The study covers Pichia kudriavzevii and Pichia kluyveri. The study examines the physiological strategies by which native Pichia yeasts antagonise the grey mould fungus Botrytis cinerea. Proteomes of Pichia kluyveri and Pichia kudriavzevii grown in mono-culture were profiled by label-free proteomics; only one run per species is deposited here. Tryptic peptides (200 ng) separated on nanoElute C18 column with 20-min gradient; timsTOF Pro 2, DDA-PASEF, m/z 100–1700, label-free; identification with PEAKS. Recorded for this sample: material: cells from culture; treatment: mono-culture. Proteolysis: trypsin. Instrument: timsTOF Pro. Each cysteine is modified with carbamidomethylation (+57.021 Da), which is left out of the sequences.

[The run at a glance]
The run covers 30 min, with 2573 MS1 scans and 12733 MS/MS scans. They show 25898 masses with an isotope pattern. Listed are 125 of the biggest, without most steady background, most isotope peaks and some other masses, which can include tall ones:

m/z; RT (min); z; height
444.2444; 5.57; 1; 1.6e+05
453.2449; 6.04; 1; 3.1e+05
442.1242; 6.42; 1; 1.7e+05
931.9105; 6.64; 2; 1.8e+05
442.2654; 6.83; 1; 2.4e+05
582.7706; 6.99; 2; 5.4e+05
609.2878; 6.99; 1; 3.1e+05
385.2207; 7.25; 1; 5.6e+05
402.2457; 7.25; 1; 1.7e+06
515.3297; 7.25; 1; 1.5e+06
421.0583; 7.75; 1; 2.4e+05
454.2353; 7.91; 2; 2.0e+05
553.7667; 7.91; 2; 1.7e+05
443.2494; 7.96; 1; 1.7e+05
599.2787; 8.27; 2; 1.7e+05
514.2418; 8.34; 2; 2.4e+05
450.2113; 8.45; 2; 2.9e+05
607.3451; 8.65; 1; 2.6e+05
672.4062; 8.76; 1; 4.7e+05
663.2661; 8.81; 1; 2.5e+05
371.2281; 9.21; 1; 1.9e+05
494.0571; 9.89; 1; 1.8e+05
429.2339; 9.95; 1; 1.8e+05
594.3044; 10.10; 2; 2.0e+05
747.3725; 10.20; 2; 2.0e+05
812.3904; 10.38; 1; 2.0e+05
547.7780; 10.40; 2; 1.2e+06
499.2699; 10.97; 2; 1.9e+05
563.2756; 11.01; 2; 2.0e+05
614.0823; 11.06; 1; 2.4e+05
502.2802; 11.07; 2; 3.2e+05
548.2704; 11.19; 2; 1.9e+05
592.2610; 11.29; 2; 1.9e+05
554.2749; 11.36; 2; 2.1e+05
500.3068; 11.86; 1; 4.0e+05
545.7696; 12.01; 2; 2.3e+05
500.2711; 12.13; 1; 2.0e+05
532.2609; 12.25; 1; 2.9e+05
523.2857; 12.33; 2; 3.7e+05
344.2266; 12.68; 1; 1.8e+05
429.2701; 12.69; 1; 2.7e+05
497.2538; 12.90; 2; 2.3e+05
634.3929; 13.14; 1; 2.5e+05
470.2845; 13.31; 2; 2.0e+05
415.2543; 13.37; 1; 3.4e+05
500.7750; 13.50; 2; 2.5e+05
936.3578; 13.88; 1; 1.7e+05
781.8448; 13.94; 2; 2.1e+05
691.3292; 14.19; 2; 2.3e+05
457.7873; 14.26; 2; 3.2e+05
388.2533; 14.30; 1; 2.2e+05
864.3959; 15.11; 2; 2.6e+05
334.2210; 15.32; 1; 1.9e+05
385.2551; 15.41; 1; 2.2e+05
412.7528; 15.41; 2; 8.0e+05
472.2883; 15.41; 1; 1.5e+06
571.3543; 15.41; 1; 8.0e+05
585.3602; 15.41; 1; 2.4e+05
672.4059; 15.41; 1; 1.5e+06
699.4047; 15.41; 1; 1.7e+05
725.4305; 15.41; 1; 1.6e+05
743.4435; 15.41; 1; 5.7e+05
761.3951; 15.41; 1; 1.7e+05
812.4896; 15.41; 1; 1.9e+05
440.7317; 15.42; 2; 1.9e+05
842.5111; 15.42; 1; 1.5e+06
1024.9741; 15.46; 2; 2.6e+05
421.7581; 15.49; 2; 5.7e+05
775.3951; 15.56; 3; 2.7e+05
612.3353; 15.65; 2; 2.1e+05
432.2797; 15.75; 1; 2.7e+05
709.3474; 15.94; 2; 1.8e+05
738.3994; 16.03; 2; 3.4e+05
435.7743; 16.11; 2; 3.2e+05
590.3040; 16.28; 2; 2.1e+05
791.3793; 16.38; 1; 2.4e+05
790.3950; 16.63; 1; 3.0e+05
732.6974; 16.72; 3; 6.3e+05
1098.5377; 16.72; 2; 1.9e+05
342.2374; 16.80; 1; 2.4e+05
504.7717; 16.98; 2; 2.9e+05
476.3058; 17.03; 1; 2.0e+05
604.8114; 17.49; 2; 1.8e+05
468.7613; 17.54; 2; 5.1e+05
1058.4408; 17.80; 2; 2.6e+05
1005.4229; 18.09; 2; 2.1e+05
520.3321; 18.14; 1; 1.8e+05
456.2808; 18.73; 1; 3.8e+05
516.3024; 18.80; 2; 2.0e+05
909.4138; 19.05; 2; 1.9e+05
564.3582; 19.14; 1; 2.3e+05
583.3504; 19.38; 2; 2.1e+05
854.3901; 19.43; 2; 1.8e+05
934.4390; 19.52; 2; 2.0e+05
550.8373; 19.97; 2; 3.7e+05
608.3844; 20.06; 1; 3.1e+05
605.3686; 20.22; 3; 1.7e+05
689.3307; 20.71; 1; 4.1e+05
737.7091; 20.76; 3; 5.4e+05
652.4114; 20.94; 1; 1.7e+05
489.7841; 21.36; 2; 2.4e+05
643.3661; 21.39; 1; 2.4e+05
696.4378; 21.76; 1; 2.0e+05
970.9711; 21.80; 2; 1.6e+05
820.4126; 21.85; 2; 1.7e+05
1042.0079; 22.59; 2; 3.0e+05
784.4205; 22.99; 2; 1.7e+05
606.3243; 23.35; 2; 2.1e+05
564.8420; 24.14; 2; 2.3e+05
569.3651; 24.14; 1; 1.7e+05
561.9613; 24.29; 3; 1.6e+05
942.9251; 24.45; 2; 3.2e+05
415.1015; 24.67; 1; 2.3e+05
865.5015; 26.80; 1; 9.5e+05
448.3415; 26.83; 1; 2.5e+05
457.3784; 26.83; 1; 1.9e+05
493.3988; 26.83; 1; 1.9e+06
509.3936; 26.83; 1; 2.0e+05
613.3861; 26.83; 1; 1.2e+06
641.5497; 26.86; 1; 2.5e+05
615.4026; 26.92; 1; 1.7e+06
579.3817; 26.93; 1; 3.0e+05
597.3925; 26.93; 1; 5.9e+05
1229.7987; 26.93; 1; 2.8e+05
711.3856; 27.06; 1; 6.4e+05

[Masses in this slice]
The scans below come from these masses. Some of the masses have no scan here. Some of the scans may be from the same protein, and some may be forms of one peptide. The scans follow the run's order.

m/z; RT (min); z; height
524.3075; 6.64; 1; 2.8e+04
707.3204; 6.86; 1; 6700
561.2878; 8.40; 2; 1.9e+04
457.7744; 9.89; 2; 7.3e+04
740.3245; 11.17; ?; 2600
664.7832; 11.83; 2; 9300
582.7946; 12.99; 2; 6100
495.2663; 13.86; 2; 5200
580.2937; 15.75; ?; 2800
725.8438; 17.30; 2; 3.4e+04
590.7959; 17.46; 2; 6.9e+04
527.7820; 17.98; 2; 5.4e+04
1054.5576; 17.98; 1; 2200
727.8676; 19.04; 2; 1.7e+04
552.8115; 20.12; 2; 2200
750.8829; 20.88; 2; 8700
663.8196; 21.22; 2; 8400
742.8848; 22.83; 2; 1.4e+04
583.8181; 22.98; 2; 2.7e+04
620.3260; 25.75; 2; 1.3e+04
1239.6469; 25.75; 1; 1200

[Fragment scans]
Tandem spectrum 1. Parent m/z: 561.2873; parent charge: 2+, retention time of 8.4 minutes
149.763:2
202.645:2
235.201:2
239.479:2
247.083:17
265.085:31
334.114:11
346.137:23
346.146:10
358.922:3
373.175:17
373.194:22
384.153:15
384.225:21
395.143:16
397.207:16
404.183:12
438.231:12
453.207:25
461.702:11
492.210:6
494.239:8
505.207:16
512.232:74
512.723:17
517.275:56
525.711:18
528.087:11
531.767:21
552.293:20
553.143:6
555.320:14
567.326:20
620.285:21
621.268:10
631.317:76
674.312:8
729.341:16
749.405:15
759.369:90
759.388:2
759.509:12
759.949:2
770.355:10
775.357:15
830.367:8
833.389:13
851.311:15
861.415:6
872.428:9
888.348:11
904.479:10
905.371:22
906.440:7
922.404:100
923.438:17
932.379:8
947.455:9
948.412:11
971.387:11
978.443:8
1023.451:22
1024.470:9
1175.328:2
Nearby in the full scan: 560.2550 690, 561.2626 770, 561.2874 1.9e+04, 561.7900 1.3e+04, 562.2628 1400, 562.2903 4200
Ions assigned: no ion series assigned
Interpretation: not identified

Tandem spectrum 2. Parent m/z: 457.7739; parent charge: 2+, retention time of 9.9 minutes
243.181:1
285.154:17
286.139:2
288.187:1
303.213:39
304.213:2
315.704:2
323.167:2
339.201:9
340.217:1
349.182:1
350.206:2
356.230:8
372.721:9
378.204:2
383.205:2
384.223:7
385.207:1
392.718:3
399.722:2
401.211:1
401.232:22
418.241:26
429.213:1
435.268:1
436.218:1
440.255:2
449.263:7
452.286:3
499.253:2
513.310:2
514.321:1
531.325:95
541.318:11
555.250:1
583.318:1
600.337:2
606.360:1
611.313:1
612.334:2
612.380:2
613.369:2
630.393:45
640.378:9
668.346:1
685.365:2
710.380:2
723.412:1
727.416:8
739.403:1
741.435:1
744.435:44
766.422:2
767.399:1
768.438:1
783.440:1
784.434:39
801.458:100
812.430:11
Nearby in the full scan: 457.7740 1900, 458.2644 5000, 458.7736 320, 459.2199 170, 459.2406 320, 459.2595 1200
Ions assigned:
285.154 b3
303.213 y2
356.230 a4
372.721 y6^2
384.223 b4
392.718 y7-NH3^2
401.211 y3-NH3
401.232 y7^2
418.241 y3
449.263 p-NH3^2
513.310 y4-H2O
531.325 y4
612.334 b6
612.380 y5-H2O
613.369 y5-NH3
630.393 y5
727.416 y6-NH3
744.435 y6
783.440 y7-H2O
784.434 y7-NH3
801.458 y7
Interpretation: LGNVIDKR (prob. 99%)

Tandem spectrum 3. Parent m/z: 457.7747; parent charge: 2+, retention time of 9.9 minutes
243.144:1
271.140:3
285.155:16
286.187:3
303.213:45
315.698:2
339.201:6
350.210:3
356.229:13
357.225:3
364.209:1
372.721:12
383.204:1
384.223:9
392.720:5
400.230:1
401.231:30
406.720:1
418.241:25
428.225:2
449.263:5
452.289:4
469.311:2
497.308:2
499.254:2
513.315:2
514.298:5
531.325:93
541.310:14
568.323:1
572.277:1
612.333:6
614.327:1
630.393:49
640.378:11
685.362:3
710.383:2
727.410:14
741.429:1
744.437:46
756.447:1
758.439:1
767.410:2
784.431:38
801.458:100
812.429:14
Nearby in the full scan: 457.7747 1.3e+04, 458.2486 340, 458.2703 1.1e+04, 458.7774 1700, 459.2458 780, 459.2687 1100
The same precursor as scan 2 and at about the same time. Recurring here: that scan's y2, y3, y4, y5, y6, y6^2, y7 and y7^2.
Ions assigned:
271.140 internal GNV
285.155 b3
286.187 y2-NH3
303.213 y2
315.698 y5^2
356.229 a4
364.209 y6-NH3^2
372.721 y6^2
384.223 b4
392.720 y7-NH3^2
400.230 y3-H2O
401.231 y7^2
418.241 y3
449.263 p-NH3^2
469.311 a5
497.308 b5
513.315 y4-H2O
514.298 y4-NH3
531.325 y4
612.333 b6
630.393 y5
727.410 y6-NH3
744.437 y6
784.431 y7-NH3
801.458 y7
Interpretation: LGNVIDKR (prob. 99%)

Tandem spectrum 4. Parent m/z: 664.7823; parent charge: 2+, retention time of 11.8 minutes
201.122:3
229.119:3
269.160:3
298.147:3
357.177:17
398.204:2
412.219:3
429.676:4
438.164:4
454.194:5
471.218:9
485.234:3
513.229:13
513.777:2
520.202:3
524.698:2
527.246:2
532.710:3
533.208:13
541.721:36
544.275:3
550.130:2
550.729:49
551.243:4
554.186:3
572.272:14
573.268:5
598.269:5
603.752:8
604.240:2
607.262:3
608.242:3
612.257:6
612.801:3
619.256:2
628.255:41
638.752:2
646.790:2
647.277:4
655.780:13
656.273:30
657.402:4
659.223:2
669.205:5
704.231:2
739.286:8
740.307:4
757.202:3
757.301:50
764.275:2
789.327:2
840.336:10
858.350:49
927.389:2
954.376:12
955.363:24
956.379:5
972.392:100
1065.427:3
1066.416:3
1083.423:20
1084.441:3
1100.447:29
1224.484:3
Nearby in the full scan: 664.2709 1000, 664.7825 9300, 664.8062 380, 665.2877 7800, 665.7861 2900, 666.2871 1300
Ions assigned: no ion series assigned
Interpretation: not identified

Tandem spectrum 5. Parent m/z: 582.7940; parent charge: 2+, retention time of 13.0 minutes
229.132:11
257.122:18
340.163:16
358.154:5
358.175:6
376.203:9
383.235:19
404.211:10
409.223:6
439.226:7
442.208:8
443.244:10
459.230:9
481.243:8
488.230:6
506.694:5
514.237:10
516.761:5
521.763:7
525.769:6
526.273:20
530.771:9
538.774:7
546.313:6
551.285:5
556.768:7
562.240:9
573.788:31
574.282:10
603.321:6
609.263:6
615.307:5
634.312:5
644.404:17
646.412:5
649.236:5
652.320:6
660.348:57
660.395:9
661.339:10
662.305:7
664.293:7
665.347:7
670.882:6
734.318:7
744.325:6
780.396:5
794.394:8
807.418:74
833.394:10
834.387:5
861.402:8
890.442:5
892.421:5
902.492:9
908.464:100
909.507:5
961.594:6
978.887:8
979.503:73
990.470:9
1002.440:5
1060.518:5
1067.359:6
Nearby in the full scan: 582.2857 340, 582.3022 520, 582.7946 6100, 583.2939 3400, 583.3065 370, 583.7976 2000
Ions assigned:
229.132 a3
257.122 b3
340.163 b4-H2O
358.154 internal GYH
358.175 b4
383.235 y3
404.211 y7^2
481.243 y9-H2O^2
516.761 y10-H2O^2
525.769 y10^2
546.313 y4
573.788 p-H2O^2
574.282 p-NH3^2
603.321 y5
660.348 y6
807.418 y7
890.442 y8-H2O
908.464 y8
979.503 y9
Interpretation: NAATFGGYHVK (prob. 99%)

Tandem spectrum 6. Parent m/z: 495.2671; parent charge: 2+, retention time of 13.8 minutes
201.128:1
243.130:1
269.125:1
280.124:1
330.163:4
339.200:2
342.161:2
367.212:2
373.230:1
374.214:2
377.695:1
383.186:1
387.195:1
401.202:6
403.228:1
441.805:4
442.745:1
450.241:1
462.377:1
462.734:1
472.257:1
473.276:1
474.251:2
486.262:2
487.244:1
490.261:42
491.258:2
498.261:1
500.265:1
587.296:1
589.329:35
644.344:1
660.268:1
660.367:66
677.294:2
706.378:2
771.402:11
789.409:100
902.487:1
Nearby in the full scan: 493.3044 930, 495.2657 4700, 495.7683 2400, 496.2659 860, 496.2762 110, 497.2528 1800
Ions assigned:
330.163 b3
383.186 b4-H2O
401.202 b4
403.228 y3
442.745 y8-H2O^2
472.257 y4-H2O
486.262 p-H2O^2
490.261 y4
500.265 b5
587.296 b6
589.329 y5
660.367 y6
771.402 y7-H2O
789.409 y7
902.487 y8
Interpretation: SLEAVSVER (prob. 99%)

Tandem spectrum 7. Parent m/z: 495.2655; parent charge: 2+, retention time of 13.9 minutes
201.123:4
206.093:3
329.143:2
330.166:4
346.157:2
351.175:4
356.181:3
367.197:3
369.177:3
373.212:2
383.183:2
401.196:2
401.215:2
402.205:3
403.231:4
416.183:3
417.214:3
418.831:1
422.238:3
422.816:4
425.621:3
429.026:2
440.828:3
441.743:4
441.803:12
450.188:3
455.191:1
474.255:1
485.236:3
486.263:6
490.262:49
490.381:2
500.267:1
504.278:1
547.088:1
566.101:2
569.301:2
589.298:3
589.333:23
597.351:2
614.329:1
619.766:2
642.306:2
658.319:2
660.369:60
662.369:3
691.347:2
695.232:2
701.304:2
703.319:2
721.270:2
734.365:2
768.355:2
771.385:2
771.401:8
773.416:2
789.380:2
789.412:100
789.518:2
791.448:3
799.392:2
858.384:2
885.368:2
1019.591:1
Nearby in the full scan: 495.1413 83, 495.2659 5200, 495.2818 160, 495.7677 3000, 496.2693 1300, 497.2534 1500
The same precursor as scan 6 and at about the same time. Shared peaks include that scan's b3, b5, y3, y4, y5, y6 and y7.
Ions assigned:
201.123 b2
330.166 b3
403.231 y3
486.263 p-H2O^2
490.262 y4
500.267 b5
569.301 b6-H2O
589.333 y5
660.369 y6
771.401 y7-H2O
789.412 y7
Interpretation: SLEAVSVER (prob. 99%)

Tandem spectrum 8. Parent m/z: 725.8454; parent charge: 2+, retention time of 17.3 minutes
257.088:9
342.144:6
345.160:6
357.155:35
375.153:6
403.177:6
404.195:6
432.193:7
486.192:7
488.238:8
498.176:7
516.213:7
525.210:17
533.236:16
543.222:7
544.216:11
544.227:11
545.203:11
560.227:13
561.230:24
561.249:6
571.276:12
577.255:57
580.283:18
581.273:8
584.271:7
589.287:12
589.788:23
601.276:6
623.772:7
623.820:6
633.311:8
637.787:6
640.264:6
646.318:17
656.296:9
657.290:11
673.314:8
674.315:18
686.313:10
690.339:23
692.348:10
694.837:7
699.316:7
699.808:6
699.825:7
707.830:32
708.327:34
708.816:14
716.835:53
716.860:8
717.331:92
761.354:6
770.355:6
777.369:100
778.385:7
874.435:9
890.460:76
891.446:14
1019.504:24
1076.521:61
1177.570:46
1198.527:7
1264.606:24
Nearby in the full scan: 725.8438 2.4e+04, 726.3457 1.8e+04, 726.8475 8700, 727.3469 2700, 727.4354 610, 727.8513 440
Ions assigned:
357.155 b3-H2O
375.153 internal STGE
404.195 a4
432.193 b4
533.236 a5
543.222 b5-H2O
560.227 y5-NH3
561.230 b5
577.255 y5
580.283 y11-H2O^2
589.287 y11^2
646.318 a6
656.296 b6-H2O
673.314 y6-NH3
674.315 b6
690.339 y6
716.835 p-H2O^2
717.331 p-NH3^2
761.354 b7
777.369 y7
874.435 b8
890.460 y8
1019.504 y9
1076.521 y10
1177.570 y11
1264.606 y12
Interpretation: WSTGELSINNSDK (prob. 99%)

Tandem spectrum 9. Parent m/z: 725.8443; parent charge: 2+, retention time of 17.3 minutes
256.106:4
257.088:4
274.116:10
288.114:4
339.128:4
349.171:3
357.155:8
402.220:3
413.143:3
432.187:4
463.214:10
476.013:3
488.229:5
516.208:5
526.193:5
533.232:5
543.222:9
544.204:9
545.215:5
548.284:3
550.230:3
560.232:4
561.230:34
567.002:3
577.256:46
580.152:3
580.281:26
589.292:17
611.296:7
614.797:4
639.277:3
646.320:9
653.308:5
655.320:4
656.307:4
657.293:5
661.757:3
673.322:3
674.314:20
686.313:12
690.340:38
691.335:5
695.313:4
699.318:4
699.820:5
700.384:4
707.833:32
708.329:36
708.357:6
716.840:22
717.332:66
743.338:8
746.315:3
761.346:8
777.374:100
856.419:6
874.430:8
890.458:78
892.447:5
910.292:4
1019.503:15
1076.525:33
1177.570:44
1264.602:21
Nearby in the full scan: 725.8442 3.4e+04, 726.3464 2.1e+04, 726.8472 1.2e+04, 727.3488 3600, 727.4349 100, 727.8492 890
The same precursor as scan 8 and at about the same time. Shared peaks include scan 8's y6, y7, y8, y9, y10, y11, y11^2 and y12.
Ions assigned:
256.106 b2-H2O
274.116 b2
349.171 y3
357.155 b3-H2O
432.187 b4
463.214 y4
533.232 a5
543.222 b5-H2O
560.232 y5-NH3
561.230 b5
577.256 y5
580.281 y11-H2O^2
589.292 y11^2
646.320 a6
656.307 b6-H2O
674.314 b6
690.340 y6
716.840 p-H2O^2
717.332 p-NH3^2
743.338 b7-H2O
761.346 b7
777.374 y7
856.419 b8-H2O
874.430 b8
890.458 y8
1019.503 y9
1076.525 y10
1177.570 y11
1264.602 y12
Interpretation: WSTGELSINNSDK (prob. 99%)

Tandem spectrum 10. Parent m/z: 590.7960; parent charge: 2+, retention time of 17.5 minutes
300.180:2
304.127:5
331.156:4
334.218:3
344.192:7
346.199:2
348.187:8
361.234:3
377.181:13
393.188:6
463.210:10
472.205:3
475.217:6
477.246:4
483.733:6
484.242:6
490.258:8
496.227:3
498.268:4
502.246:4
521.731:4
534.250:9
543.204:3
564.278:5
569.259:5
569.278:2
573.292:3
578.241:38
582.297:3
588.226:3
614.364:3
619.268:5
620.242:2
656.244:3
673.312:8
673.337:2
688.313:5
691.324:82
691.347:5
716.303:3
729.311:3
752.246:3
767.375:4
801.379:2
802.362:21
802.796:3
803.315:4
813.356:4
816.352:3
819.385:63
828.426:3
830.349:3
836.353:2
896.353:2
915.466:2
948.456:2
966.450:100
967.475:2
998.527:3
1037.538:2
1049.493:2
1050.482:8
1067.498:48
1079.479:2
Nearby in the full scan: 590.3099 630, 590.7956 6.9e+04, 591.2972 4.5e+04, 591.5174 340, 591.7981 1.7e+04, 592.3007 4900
Ions assigned:
331.156 y3-NH3
344.192 b3-H2O
348.187 y3
377.181 internal TFQ
463.210 y4
472.205 internal QIDD
475.217 y8-NH3^2
483.733 y8^2
490.258 b4
534.250 y9^2
578.241 y5
673.312 y6-H2O
691.324 y6
801.379 y7-H2O
802.362 y7-NH3
819.385 y7
966.450 y8
1049.493 y9-H2O
1050.482 y9-NH3
1067.498 y9
Interpretation: ITFQIDDNSK (prob. 99%)

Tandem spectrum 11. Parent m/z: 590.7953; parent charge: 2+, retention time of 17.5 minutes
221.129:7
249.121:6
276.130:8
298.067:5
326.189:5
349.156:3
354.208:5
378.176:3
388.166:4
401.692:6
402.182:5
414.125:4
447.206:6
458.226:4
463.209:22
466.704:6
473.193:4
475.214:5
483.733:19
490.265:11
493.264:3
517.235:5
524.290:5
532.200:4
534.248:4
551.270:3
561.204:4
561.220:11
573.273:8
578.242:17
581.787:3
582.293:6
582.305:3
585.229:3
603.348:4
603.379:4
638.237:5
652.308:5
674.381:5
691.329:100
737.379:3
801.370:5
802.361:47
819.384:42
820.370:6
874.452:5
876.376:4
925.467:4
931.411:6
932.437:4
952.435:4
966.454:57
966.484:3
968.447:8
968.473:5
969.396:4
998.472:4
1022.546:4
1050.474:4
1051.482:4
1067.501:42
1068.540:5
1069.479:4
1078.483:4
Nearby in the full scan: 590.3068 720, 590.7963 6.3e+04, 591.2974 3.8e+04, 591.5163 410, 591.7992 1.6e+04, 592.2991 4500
The same precursor as scan 10 and at about the same time. Shared peaks include scan 10's y4, y5, y6, y7, y8, y8^2, y9 and y9^2.
Ions assigned:
221.129 internal TF-CO
249.121 internal TF
463.209 y4
475.214 y8-NH3^2
483.733 y8^2
490.265 b4
534.248 y9^2
561.220 y5-NH3
578.242 y5
581.787 p-H2O^2
603.348 b5
691.329 y6
801.370 y7-H2O
802.361 y7-NH3
819.384 y7
966.454 y8
1050.474 y9-NH3
1051.482 y9-NH3+i
1067.501 y9
Interpretation: ITFQIDDNSK (prob. 99%)

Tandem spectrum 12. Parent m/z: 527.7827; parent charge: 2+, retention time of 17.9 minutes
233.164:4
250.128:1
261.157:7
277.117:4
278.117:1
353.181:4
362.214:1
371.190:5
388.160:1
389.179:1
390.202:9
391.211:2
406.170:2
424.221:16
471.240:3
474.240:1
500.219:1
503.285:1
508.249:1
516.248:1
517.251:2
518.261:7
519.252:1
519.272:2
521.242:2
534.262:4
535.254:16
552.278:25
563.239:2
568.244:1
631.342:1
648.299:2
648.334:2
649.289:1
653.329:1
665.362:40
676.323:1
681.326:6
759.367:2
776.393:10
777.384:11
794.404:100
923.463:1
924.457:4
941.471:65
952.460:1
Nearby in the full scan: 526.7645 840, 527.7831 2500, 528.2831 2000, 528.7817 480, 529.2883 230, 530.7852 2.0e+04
Ions assigned:
233.164 a2
261.157 b2
277.117 internal FE
353.181 internal EIQ-H2O
371.190 internal EIQ
390.202 b3
406.170 internal QYN
424.221 y3
471.240 y7^2
503.285 b4
518.261 internal FEIQ
519.252 internal IQYN
519.272 p-NH3^2
534.262 y4-H2O
535.254 y4-NH3
552.278 y4
631.342 b5
648.334 y5-NH3
665.362 y5
776.393 b6-H2O
777.384 b6-NH3
794.404 b6
923.463 y7-H2O
924.457 y7-NH3
941.471 y7
Interpretation: IFEIQYNK (prob. 99%)

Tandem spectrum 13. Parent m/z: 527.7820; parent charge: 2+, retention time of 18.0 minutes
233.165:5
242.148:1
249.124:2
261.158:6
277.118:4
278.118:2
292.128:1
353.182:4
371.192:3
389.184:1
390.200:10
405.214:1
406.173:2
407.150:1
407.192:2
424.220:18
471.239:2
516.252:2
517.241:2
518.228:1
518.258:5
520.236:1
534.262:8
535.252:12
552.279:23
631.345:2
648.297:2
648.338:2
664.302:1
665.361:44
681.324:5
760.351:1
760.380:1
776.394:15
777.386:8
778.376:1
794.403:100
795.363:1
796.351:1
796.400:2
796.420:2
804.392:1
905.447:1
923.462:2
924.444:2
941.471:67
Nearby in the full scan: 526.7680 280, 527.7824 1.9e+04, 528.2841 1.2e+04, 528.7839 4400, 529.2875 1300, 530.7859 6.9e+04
The same precursor as scan 12 and at about the same time. Recurring here: that scan's b3, b5, b6, y3, y4, y5, y7 and y7^2.
Ions assigned:
233.165 a2
242.148 internal IQ
249.124 internal FE-CO
261.158 b2
277.118 internal FE
292.128 internal QY
353.182 internal EIQ-H2O
371.192 internal EIQ
390.200 b3
405.214 internal IQY
406.173 internal QYN
407.192 y3-NH3
424.220 y3
471.239 y7^2
518.258 internal FEIQ
534.262 y4-H2O
535.252 y4-NH3
552.279 y4
631.345 b5
648.338 y5-NH3
665.361 y5
776.394 b6-H2O
777.386 b6-NH3
794.403 b6
923.462 y7-H2O
924.444 y7-NH3
941.471 y7
Interpretation: IFEIQYNK (prob. 99%)

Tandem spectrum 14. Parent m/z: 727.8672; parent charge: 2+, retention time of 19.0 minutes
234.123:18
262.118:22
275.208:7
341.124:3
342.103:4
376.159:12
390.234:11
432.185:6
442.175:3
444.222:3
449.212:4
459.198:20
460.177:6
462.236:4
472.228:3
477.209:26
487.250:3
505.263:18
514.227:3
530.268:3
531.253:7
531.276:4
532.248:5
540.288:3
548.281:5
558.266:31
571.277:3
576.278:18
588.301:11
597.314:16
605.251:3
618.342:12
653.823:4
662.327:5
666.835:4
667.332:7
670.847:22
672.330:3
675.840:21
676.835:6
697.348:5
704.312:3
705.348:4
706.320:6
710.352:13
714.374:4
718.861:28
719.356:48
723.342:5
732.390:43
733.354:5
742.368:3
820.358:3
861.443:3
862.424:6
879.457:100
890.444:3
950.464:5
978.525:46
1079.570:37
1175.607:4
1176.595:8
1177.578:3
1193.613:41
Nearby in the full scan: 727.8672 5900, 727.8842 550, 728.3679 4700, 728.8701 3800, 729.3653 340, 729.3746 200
Ions assigned:
234.123 a2
262.118 b2
275.208 y2
376.159 b3
390.234 y3
449.212 a4
459.198 b4-H2O
460.177 b4-NH3
462.236 internal FNTV
477.209 b4
487.250 y4-H2O
505.263 y4
531.276 y9-H2O^2
540.288 y9^2
548.281 a5
558.266 b5-H2O
576.278 b5
588.301 y10-H2O^2
597.314 y10^2
618.342 y5
662.327 y11-NH3^2
670.847 y11^2
706.320 b6-NH3
714.374 y6-H2O
718.861 p-H2O^2
719.356 p-NH3^2
723.342 b6
732.390 y6
820.358 b7-NH3
861.443 y7-H2O
862.424 y7-NH3
879.457 y7
950.464 b8
978.525 y8
1079.570 y9
1175.607 y10-H2O
1176.595 y10-NH3
1193.613 y10
Interpretation: NFNTVFNIDDKK (prob. 99%)

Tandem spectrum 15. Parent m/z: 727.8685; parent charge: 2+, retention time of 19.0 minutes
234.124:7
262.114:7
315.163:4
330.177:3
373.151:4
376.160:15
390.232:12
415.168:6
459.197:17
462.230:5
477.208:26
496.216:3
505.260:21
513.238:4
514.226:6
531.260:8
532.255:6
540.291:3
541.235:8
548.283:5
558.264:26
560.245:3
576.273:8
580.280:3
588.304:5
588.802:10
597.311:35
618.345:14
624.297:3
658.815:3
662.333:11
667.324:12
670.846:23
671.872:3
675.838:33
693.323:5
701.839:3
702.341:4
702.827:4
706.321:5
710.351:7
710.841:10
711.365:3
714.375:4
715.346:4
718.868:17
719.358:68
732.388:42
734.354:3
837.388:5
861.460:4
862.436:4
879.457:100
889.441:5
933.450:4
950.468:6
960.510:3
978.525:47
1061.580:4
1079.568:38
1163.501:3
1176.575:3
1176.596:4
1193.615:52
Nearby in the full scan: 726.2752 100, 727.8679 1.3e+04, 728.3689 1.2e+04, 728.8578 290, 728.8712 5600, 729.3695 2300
The same precursor as scan 14 and at about the same time. The peaks in common include that scan's y6, y7, y8, y9, y9^2, y10, y10^2 and y11^2.
Ions assigned:
234.124 a2
262.114 b2
315.163 internal NTV
376.160 b3
390.232 y3
459.197 b4-H2O
462.230 internal FNTV
477.208 b4
505.260 y4
540.291 y9^2
548.283 a5
558.264 b5-H2O
576.273 b5
588.304 y10-H2O^2
588.802 y10-NH3^2
597.311 y10^2
618.345 y5
662.333 y11-NH3^2
670.846 y11^2
706.321 b6-NH3
714.375 y6-H2O
718.868 p-H2O^2
719.358 p-NH3^2
732.388 y6
837.388 b7
862.436 y7-NH3
879.457 y7
933.450 b8-NH3
950.468 b8
960.510 y8-H2O
978.525 y8
1079.568 y9
1163.501 b10-NH3
1176.596 y10-NH3
1193.615 y10
Interpretation: NFNTVFNIDDKK (prob. 99%)

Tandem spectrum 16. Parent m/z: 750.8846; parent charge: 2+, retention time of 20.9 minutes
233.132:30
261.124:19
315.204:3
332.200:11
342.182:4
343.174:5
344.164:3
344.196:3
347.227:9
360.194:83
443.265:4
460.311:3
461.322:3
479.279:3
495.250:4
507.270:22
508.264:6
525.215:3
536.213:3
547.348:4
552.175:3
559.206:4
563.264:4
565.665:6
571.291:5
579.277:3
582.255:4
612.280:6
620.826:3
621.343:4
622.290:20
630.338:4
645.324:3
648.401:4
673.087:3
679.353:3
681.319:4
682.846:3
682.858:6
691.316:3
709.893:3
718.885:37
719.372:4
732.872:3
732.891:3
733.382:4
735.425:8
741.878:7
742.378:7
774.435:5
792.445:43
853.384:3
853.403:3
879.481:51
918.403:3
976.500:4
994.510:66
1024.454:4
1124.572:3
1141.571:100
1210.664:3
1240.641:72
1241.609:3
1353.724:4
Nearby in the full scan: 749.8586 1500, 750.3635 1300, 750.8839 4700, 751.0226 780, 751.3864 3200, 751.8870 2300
Ions assigned:
233.132 a2
261.124 b2
332.200 a3
342.182 b3-H2O
347.227 y3
360.194 b3
443.265 b4-CH4SO
460.311 y4
507.270 b4
547.348 y5
571.291 y11^2
620.826 y12^2
622.290 b5
645.324 b6-CH4SO
648.401 y6
691.316 b6-H2O
718.885 p-CH4SO^2
735.425 y7
741.878 p-H2O^2
742.378 p-NH3^2
774.435 y8-H2O
792.445 y8
853.384 b8
879.481 y9
976.500 y10-H2O
994.510 y10
1141.571 y11
1240.641 y12
1353.724 y13
Interpretation: M(ox)IVFDSGSTSLSLK (prob. 99%)

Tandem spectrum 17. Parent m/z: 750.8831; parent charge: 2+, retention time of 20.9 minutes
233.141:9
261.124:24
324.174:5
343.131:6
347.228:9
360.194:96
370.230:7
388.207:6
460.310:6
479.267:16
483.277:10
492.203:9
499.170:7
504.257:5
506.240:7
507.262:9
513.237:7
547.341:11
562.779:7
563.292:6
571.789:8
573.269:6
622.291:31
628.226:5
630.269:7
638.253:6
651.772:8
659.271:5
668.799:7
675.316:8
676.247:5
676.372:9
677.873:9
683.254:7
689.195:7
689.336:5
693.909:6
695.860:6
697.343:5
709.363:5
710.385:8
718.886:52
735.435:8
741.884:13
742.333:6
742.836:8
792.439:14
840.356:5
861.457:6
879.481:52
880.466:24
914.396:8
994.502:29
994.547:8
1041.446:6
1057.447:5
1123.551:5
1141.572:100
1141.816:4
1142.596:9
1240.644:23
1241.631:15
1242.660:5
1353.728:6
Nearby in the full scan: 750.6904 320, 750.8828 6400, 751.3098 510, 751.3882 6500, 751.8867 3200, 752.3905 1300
The same precursor as scan 16 and at about the same time. Recurring here: that scan's y5, y7, y8, y9, y10, y11, y12 and y13.
Ions assigned:
261.124 b2
347.228 y3
360.194 b3
388.207 y8-NH3^2
460.310 y4
479.267 a4
507.262 b4
547.341 y5
562.779 y11-NH3^2
622.291 b5
718.886 p-CH4SO^2
735.435 y7
741.884 p-H2O^2
792.439 y8
861.457 y9-H2O
879.481 y9
994.502 y10
1041.446 b10
1123.551 y11-H2O
1141.572 y11
1240.644 y12
1353.728 y13
Interpretation: M(ox)IVFDSGSTSLSLK (prob. 99%)

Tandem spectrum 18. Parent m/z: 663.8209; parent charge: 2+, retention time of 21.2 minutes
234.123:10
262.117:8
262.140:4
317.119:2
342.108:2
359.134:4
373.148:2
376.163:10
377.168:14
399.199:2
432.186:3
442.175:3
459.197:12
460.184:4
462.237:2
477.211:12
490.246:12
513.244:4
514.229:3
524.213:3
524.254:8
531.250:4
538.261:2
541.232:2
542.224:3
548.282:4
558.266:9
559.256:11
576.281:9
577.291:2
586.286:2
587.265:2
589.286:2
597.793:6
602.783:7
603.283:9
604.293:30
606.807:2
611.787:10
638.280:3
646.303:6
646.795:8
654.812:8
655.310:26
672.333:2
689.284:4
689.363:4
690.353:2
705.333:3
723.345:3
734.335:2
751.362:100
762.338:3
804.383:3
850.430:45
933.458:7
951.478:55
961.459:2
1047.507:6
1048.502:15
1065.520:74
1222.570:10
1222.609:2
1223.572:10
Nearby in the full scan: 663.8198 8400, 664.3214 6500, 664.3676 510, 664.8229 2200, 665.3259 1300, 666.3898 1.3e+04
Compared with scan 14, this peptide measures about 128.09 Da lighter. Shared peaks include that scan's b2, b3, b4, b5 and b6. Moved by the same mass: that scan's y3 to 262.140 (y2 here), y4 to 377.168 (y3 here), y5 to 490.246 (y4 here), y6 to 604.293 (y5 here), y7 to 751.362 (y6 here).
Ions assigned:
234.123 a2
262.117 b2
262.140 y2
359.134 b3-NH3
376.163 b3
377.168 y3
459.197 b4-H2O
460.184 b4-NH3
462.237 internal FNTV
477.211 b4
490.246 y4
524.254 y9-H2O^2
548.282 a5
558.266 b5-H2O
559.256 b5-NH3
576.281 b5
586.286 y5-H2O
587.265 y5-NH3
597.793 y10-H2O^2
604.293 y5
606.807 y10^2
654.812 p-H2O^2
655.310 p-NH3^2
705.333 b6-H2O
723.345 b6
734.335 y6-NH3
751.362 y6
850.430 y7
933.458 b8-NH3
951.478 y8
1047.507 b9-H2O
1048.502 y9-NH3
Interpretation: NFNTVFNIDDK (prob. 99%)

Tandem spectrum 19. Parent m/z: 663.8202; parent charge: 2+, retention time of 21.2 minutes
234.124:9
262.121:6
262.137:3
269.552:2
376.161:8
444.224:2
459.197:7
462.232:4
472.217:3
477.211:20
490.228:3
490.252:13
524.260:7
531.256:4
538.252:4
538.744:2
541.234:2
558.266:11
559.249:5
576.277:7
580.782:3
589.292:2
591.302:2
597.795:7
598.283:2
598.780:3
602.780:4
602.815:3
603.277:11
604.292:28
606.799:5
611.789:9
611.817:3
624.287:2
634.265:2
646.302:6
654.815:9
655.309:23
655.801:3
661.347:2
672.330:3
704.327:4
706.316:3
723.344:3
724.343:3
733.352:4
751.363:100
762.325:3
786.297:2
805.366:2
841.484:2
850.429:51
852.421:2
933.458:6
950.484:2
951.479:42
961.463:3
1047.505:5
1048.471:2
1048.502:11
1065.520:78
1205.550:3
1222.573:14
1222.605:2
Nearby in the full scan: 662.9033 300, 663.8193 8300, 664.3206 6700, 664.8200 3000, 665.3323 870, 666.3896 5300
Same precursor as scan 18 and at about the same time. Shared peaks include scan 18's b6, y2, y4, y5, y6, y7, y8 and y10^2.
Ions assigned:
234.124 a2
262.121 b2
262.137 y2
376.161 b3
459.197 b4-H2O
462.232 internal FNTV
477.211 b4
490.228 internal FNID
490.252 y4
524.260 y9-H2O^2
558.266 b5-H2O
559.249 b5-NH3
576.277 b5
597.795 y10-H2O^2
598.283 y10-NH3^2
598.780 y10-NH3^2+i
604.292 y5
606.799 y10^2
654.815 p-H2O^2
655.309 p-NH3^2
706.316 b6-NH3
723.344 b6
733.352 y6-H2O
751.363 y6
850.429 y7
933.458 b8-NH3
950.484 b8
951.479 y8
1047.505 b9-H2O
1048.471 b9-NH3
1048.502 y9-NH3
1065.520 b9
Interpretation: NFNTVFNIDDK (prob. 99%)

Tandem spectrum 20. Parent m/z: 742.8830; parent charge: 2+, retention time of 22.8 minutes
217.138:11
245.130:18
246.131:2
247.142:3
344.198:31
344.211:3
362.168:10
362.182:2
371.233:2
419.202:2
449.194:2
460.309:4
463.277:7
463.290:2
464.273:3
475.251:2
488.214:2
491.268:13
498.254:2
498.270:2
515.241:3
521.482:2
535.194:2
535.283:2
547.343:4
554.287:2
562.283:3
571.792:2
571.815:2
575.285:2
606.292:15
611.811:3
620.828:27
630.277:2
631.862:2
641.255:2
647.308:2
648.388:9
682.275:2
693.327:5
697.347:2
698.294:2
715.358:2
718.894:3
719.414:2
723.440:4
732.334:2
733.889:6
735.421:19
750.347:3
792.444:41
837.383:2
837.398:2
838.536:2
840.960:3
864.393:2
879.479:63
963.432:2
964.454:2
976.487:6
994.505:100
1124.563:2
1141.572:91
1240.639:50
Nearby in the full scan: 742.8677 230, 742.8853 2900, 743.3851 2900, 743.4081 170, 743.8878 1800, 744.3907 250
Compared with scan 17, this peptide measures about 16.00 Da lighter. Shared peaks include that scan's y4, y5, y7, y8, y9, y10, y11 and y12. Shifted by that mass: that scan's b2 to 245.130, b3 to 344.198, b4 to 491.268, b5 to 606.292.
Ions assigned:
217.138 a2
245.130 b2
247.142 internal VF
344.198 b3
362.168 internal VFD
460.309 y4
475.251 internal IVFD
491.268 b4
547.343 y5
562.283 y11-H2O^2
606.292 b5
611.811 y12-H2O^2
620.828 y12^2
648.388 y6
693.327 b6
732.334 b7-H2O
733.889 p-H2O^2
735.421 y7
750.347 b7
792.444 y8
837.383 b8
879.479 y9
976.487 y10-H2O
994.505 y10
1141.572 y11
1240.639 y12
Interpretation: MIVFDSGSTSLSLK (prob. 99%)

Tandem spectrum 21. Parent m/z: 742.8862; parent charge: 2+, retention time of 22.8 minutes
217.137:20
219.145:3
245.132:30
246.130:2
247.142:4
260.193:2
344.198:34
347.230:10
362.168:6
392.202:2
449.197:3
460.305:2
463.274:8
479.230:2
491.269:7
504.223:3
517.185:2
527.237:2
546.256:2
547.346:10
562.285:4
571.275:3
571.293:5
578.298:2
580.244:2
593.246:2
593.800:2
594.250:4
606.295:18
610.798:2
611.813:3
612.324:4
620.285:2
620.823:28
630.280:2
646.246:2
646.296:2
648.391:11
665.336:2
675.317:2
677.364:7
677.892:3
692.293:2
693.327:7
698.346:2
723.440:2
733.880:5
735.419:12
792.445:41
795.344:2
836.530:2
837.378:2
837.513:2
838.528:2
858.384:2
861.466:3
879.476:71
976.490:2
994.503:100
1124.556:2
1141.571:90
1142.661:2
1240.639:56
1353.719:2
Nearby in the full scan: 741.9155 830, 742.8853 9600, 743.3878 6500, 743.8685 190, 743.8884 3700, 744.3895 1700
The same precursor as scan 20 and at about the same time. Recurring here: that scan's y6, y7, y8, y9, y10, y11, y12 and y12^2.
Ions assigned:
217.137 a2
245.132 b2
247.142 internal VF
260.193 y2
344.198 b3
347.230 y3
362.168 internal VFD
460.305 y4
463.274 a4
491.269 b4
547.346 y5
562.285 y11-H2O^2
571.293 y11^2
578.298 a5
606.295 b5
611.813 y12-H2O^2
620.823 y12^2
648.391 y6
665.336 a6
675.317 b6-H2O
677.364 y13^2
693.327 b6
733.880 p-H2O^2
735.419 y7
792.445 y8
837.378 b8
861.466 y9-H2O
879.476 y9
976.490 y10-H2O
994.503 y10
1124.556 y11-NH3
1141.571 y11
1240.639 y12
1353.719 y13
Interpretation: MIVFDSGSTSLSLK (prob. 99%)

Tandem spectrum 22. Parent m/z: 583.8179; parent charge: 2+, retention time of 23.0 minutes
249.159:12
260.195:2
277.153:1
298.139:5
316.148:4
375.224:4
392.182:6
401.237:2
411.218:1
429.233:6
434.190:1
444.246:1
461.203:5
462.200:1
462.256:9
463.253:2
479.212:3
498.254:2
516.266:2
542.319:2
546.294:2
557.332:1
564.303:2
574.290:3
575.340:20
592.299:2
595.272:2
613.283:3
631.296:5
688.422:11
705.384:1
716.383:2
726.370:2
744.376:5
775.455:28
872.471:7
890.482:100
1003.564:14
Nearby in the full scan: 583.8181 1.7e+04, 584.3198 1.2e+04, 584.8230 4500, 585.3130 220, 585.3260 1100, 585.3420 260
Ions assigned:
249.159 a2
260.195 y2
277.153 b2
298.139 internal IDS-H2O
316.148 internal IDS
375.224 y3
392.182 b3
401.237 internal SILS
429.233 internal IDSI
444.246 y4-H2O
461.203 b4-H2O
462.256 y4
479.212 b4
557.332 y5-H2O
564.303 a5
574.290 b5-H2O
575.340 y5
592.299 b5
688.422 y6
705.384 b6
775.455 y7
872.471 y8-H2O
890.482 y8
1003.564 y9
Interpretation: YIDSILSDIK (prob. 99%)

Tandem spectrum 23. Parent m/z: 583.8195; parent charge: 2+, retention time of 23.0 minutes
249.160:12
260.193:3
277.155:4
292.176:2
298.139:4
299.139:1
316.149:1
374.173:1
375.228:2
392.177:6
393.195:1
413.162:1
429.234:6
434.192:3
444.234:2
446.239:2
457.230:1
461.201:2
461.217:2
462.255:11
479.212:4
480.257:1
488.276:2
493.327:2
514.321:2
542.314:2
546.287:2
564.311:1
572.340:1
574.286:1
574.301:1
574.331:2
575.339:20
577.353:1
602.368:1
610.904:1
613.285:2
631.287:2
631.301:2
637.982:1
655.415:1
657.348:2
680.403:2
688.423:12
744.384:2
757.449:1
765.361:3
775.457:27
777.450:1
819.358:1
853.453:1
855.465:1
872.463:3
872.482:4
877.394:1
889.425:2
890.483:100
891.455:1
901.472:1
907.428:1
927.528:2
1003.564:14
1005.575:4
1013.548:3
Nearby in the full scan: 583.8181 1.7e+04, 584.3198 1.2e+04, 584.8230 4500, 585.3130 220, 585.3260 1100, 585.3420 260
The same precursor as scan 22 and at about the same time. Recurring here: that scan's y2, y3, y4, y5, y6, y7, y8 and y9.
Ions assigned:
249.160 a2
260.193 y2
277.155 b2
298.139 internal IDS-H2O
316.149 internal IDS
374.173 b3-H2O
375.228 y3
392.177 b3
429.234 internal IDSI
461.201 b4-H2O
462.255 y4
479.212 b4
574.286 b5-H2O
575.339 y5
688.423 y6
757.449 y7-H2O
775.457 y7
872.482 y8-H2O
889.425 b8-H2O
890.483 y8
907.428 b8
1003.564 y9
Interpretation: YIDSILSDIK (prob. 99%)

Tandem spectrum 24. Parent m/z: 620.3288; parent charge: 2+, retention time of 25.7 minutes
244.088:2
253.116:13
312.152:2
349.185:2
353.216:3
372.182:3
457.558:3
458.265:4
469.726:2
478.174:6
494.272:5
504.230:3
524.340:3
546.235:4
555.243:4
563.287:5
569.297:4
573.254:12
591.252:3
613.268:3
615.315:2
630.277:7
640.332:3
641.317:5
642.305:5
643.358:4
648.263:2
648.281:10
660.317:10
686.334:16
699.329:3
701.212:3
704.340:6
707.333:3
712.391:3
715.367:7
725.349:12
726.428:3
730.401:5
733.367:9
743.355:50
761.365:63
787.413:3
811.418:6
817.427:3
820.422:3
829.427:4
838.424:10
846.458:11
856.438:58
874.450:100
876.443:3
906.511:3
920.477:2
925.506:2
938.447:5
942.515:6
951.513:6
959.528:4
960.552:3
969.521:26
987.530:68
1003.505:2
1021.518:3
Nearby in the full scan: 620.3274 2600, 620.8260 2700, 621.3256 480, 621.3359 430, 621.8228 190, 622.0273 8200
Ions assigned:
253.116 y2
353.216 b4-H2O
458.265 b5
642.305 b7-H2O
660.317 b7
733.367 a8
743.355 b8-H2O
761.365 b8
846.458 a9
856.438 b9-H2O
874.450 b9
938.447 y9-H2O
969.521 b10-H2O
987.530 b10
Interpretation: IGLSSSDTIIFS (prob. 90%)

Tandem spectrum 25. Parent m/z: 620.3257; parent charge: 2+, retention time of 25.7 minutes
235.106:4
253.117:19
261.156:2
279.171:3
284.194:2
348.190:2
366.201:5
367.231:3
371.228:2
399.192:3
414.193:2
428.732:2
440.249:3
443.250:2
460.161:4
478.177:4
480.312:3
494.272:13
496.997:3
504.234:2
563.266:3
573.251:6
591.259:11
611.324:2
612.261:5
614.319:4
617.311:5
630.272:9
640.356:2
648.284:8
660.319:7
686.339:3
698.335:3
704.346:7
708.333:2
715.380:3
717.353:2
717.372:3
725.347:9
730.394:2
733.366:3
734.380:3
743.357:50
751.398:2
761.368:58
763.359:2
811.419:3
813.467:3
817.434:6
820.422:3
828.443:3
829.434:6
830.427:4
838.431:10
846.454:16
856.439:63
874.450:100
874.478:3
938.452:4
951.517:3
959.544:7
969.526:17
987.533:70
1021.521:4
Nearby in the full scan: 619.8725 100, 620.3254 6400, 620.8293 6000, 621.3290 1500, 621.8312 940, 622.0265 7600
Same precursor as scan 24 and at about the same time. The peaks in common include scan 24's b7, b8, b9, b10 and y2.
Ions assigned:
235.106 y2-H2O
253.117 y2
284.194 b3
348.190 y3-H2O
366.201 y3
371.228 b4
440.249 b5-H2O
443.250 internal DTII
611.324 p-H2O^2
660.319 b7
733.366 a8
743.357 b8-H2O
761.368 b8
846.454 a9
856.439 b9-H2O
874.450 b9
938.452 y9-H2O
959.544 a10
969.526 b10-H2O
987.533 b10
Interpretation: IGLSSSDTIIFS (prob. 99%)

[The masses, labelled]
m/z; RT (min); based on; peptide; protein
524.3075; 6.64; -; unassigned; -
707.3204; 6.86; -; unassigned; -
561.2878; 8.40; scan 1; unassigned; -
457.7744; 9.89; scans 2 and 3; LGNVIDKR; Peptidase A1 domain-containing protein (A0AAV5R6P0)
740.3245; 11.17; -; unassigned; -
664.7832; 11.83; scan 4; unassigned; -
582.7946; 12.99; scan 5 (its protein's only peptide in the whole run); NAATFGGYHVK; Ubiquinol--cytochrome-c reductase subunit 10 (A0AAV5R2U8) (rests on one peptide)
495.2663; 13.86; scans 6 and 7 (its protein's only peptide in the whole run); SLEAVSVER; Lipid-binding protein (A0AAV5R7B5) (rests on one peptide)
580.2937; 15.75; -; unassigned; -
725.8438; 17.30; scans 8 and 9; WSTGELSINNSDK; Peptidase A1 domain-containing protein (A0AAV5R6P0)
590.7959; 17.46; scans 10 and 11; ITFQIDDNSK; Peptidase A1 domain-containing protein (A0AAV5R6P0)
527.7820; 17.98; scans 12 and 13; IFEIQYNK; Peptidase A1 domain-containing protein (A0AAV5R6P0)
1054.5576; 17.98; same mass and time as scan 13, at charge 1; IFEIQYNK; Peptidase A1 domain-containing protein (A0AAV5R6P0)
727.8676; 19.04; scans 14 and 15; NFNTVFNIDDKK; Peptidase A1 domain-containing protein (A0AAV5R6P0)
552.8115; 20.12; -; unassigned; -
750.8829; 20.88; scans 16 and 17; M(ox)IVFDSGSTSLSLK; Peptidase A1 domain-containing protein (A0AAV5R6P0)
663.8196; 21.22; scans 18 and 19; NFNTVFNIDDK; Peptidase A1 domain-containing protein (A0AAV5R6P0)
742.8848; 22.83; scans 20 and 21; MIVFDSGSTSLSLK; Peptidase A1 domain-containing protein (A0AAV5R6P0)
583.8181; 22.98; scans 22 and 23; YIDSILSDIK; Peptidase A1 domain-containing protein (A0AAV5R6P0)
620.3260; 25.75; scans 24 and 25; IGLSSSDTIIFS; Peptidase A1 domain-containing protein (A0AAV5R6P0)
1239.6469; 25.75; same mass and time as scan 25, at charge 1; IGLSSSDTIIFS; Peptidase A1 domain-containing protein (A0AAV5R6P0)

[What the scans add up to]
- Scans 2, 3, 8, 9, 10, 11, 12, 13, 14, 15, 16, 17, 18, 19, 20, 21, 22, 23, 24 and 25: 9 peptides of Peptidase A1 domain-containing protein (DAPK24_035400, A0AAV5R6P0). These scans cover residues 153-165, 210-225, 286-299, 302-311, 330-339 and 383-406 of its 406 residues.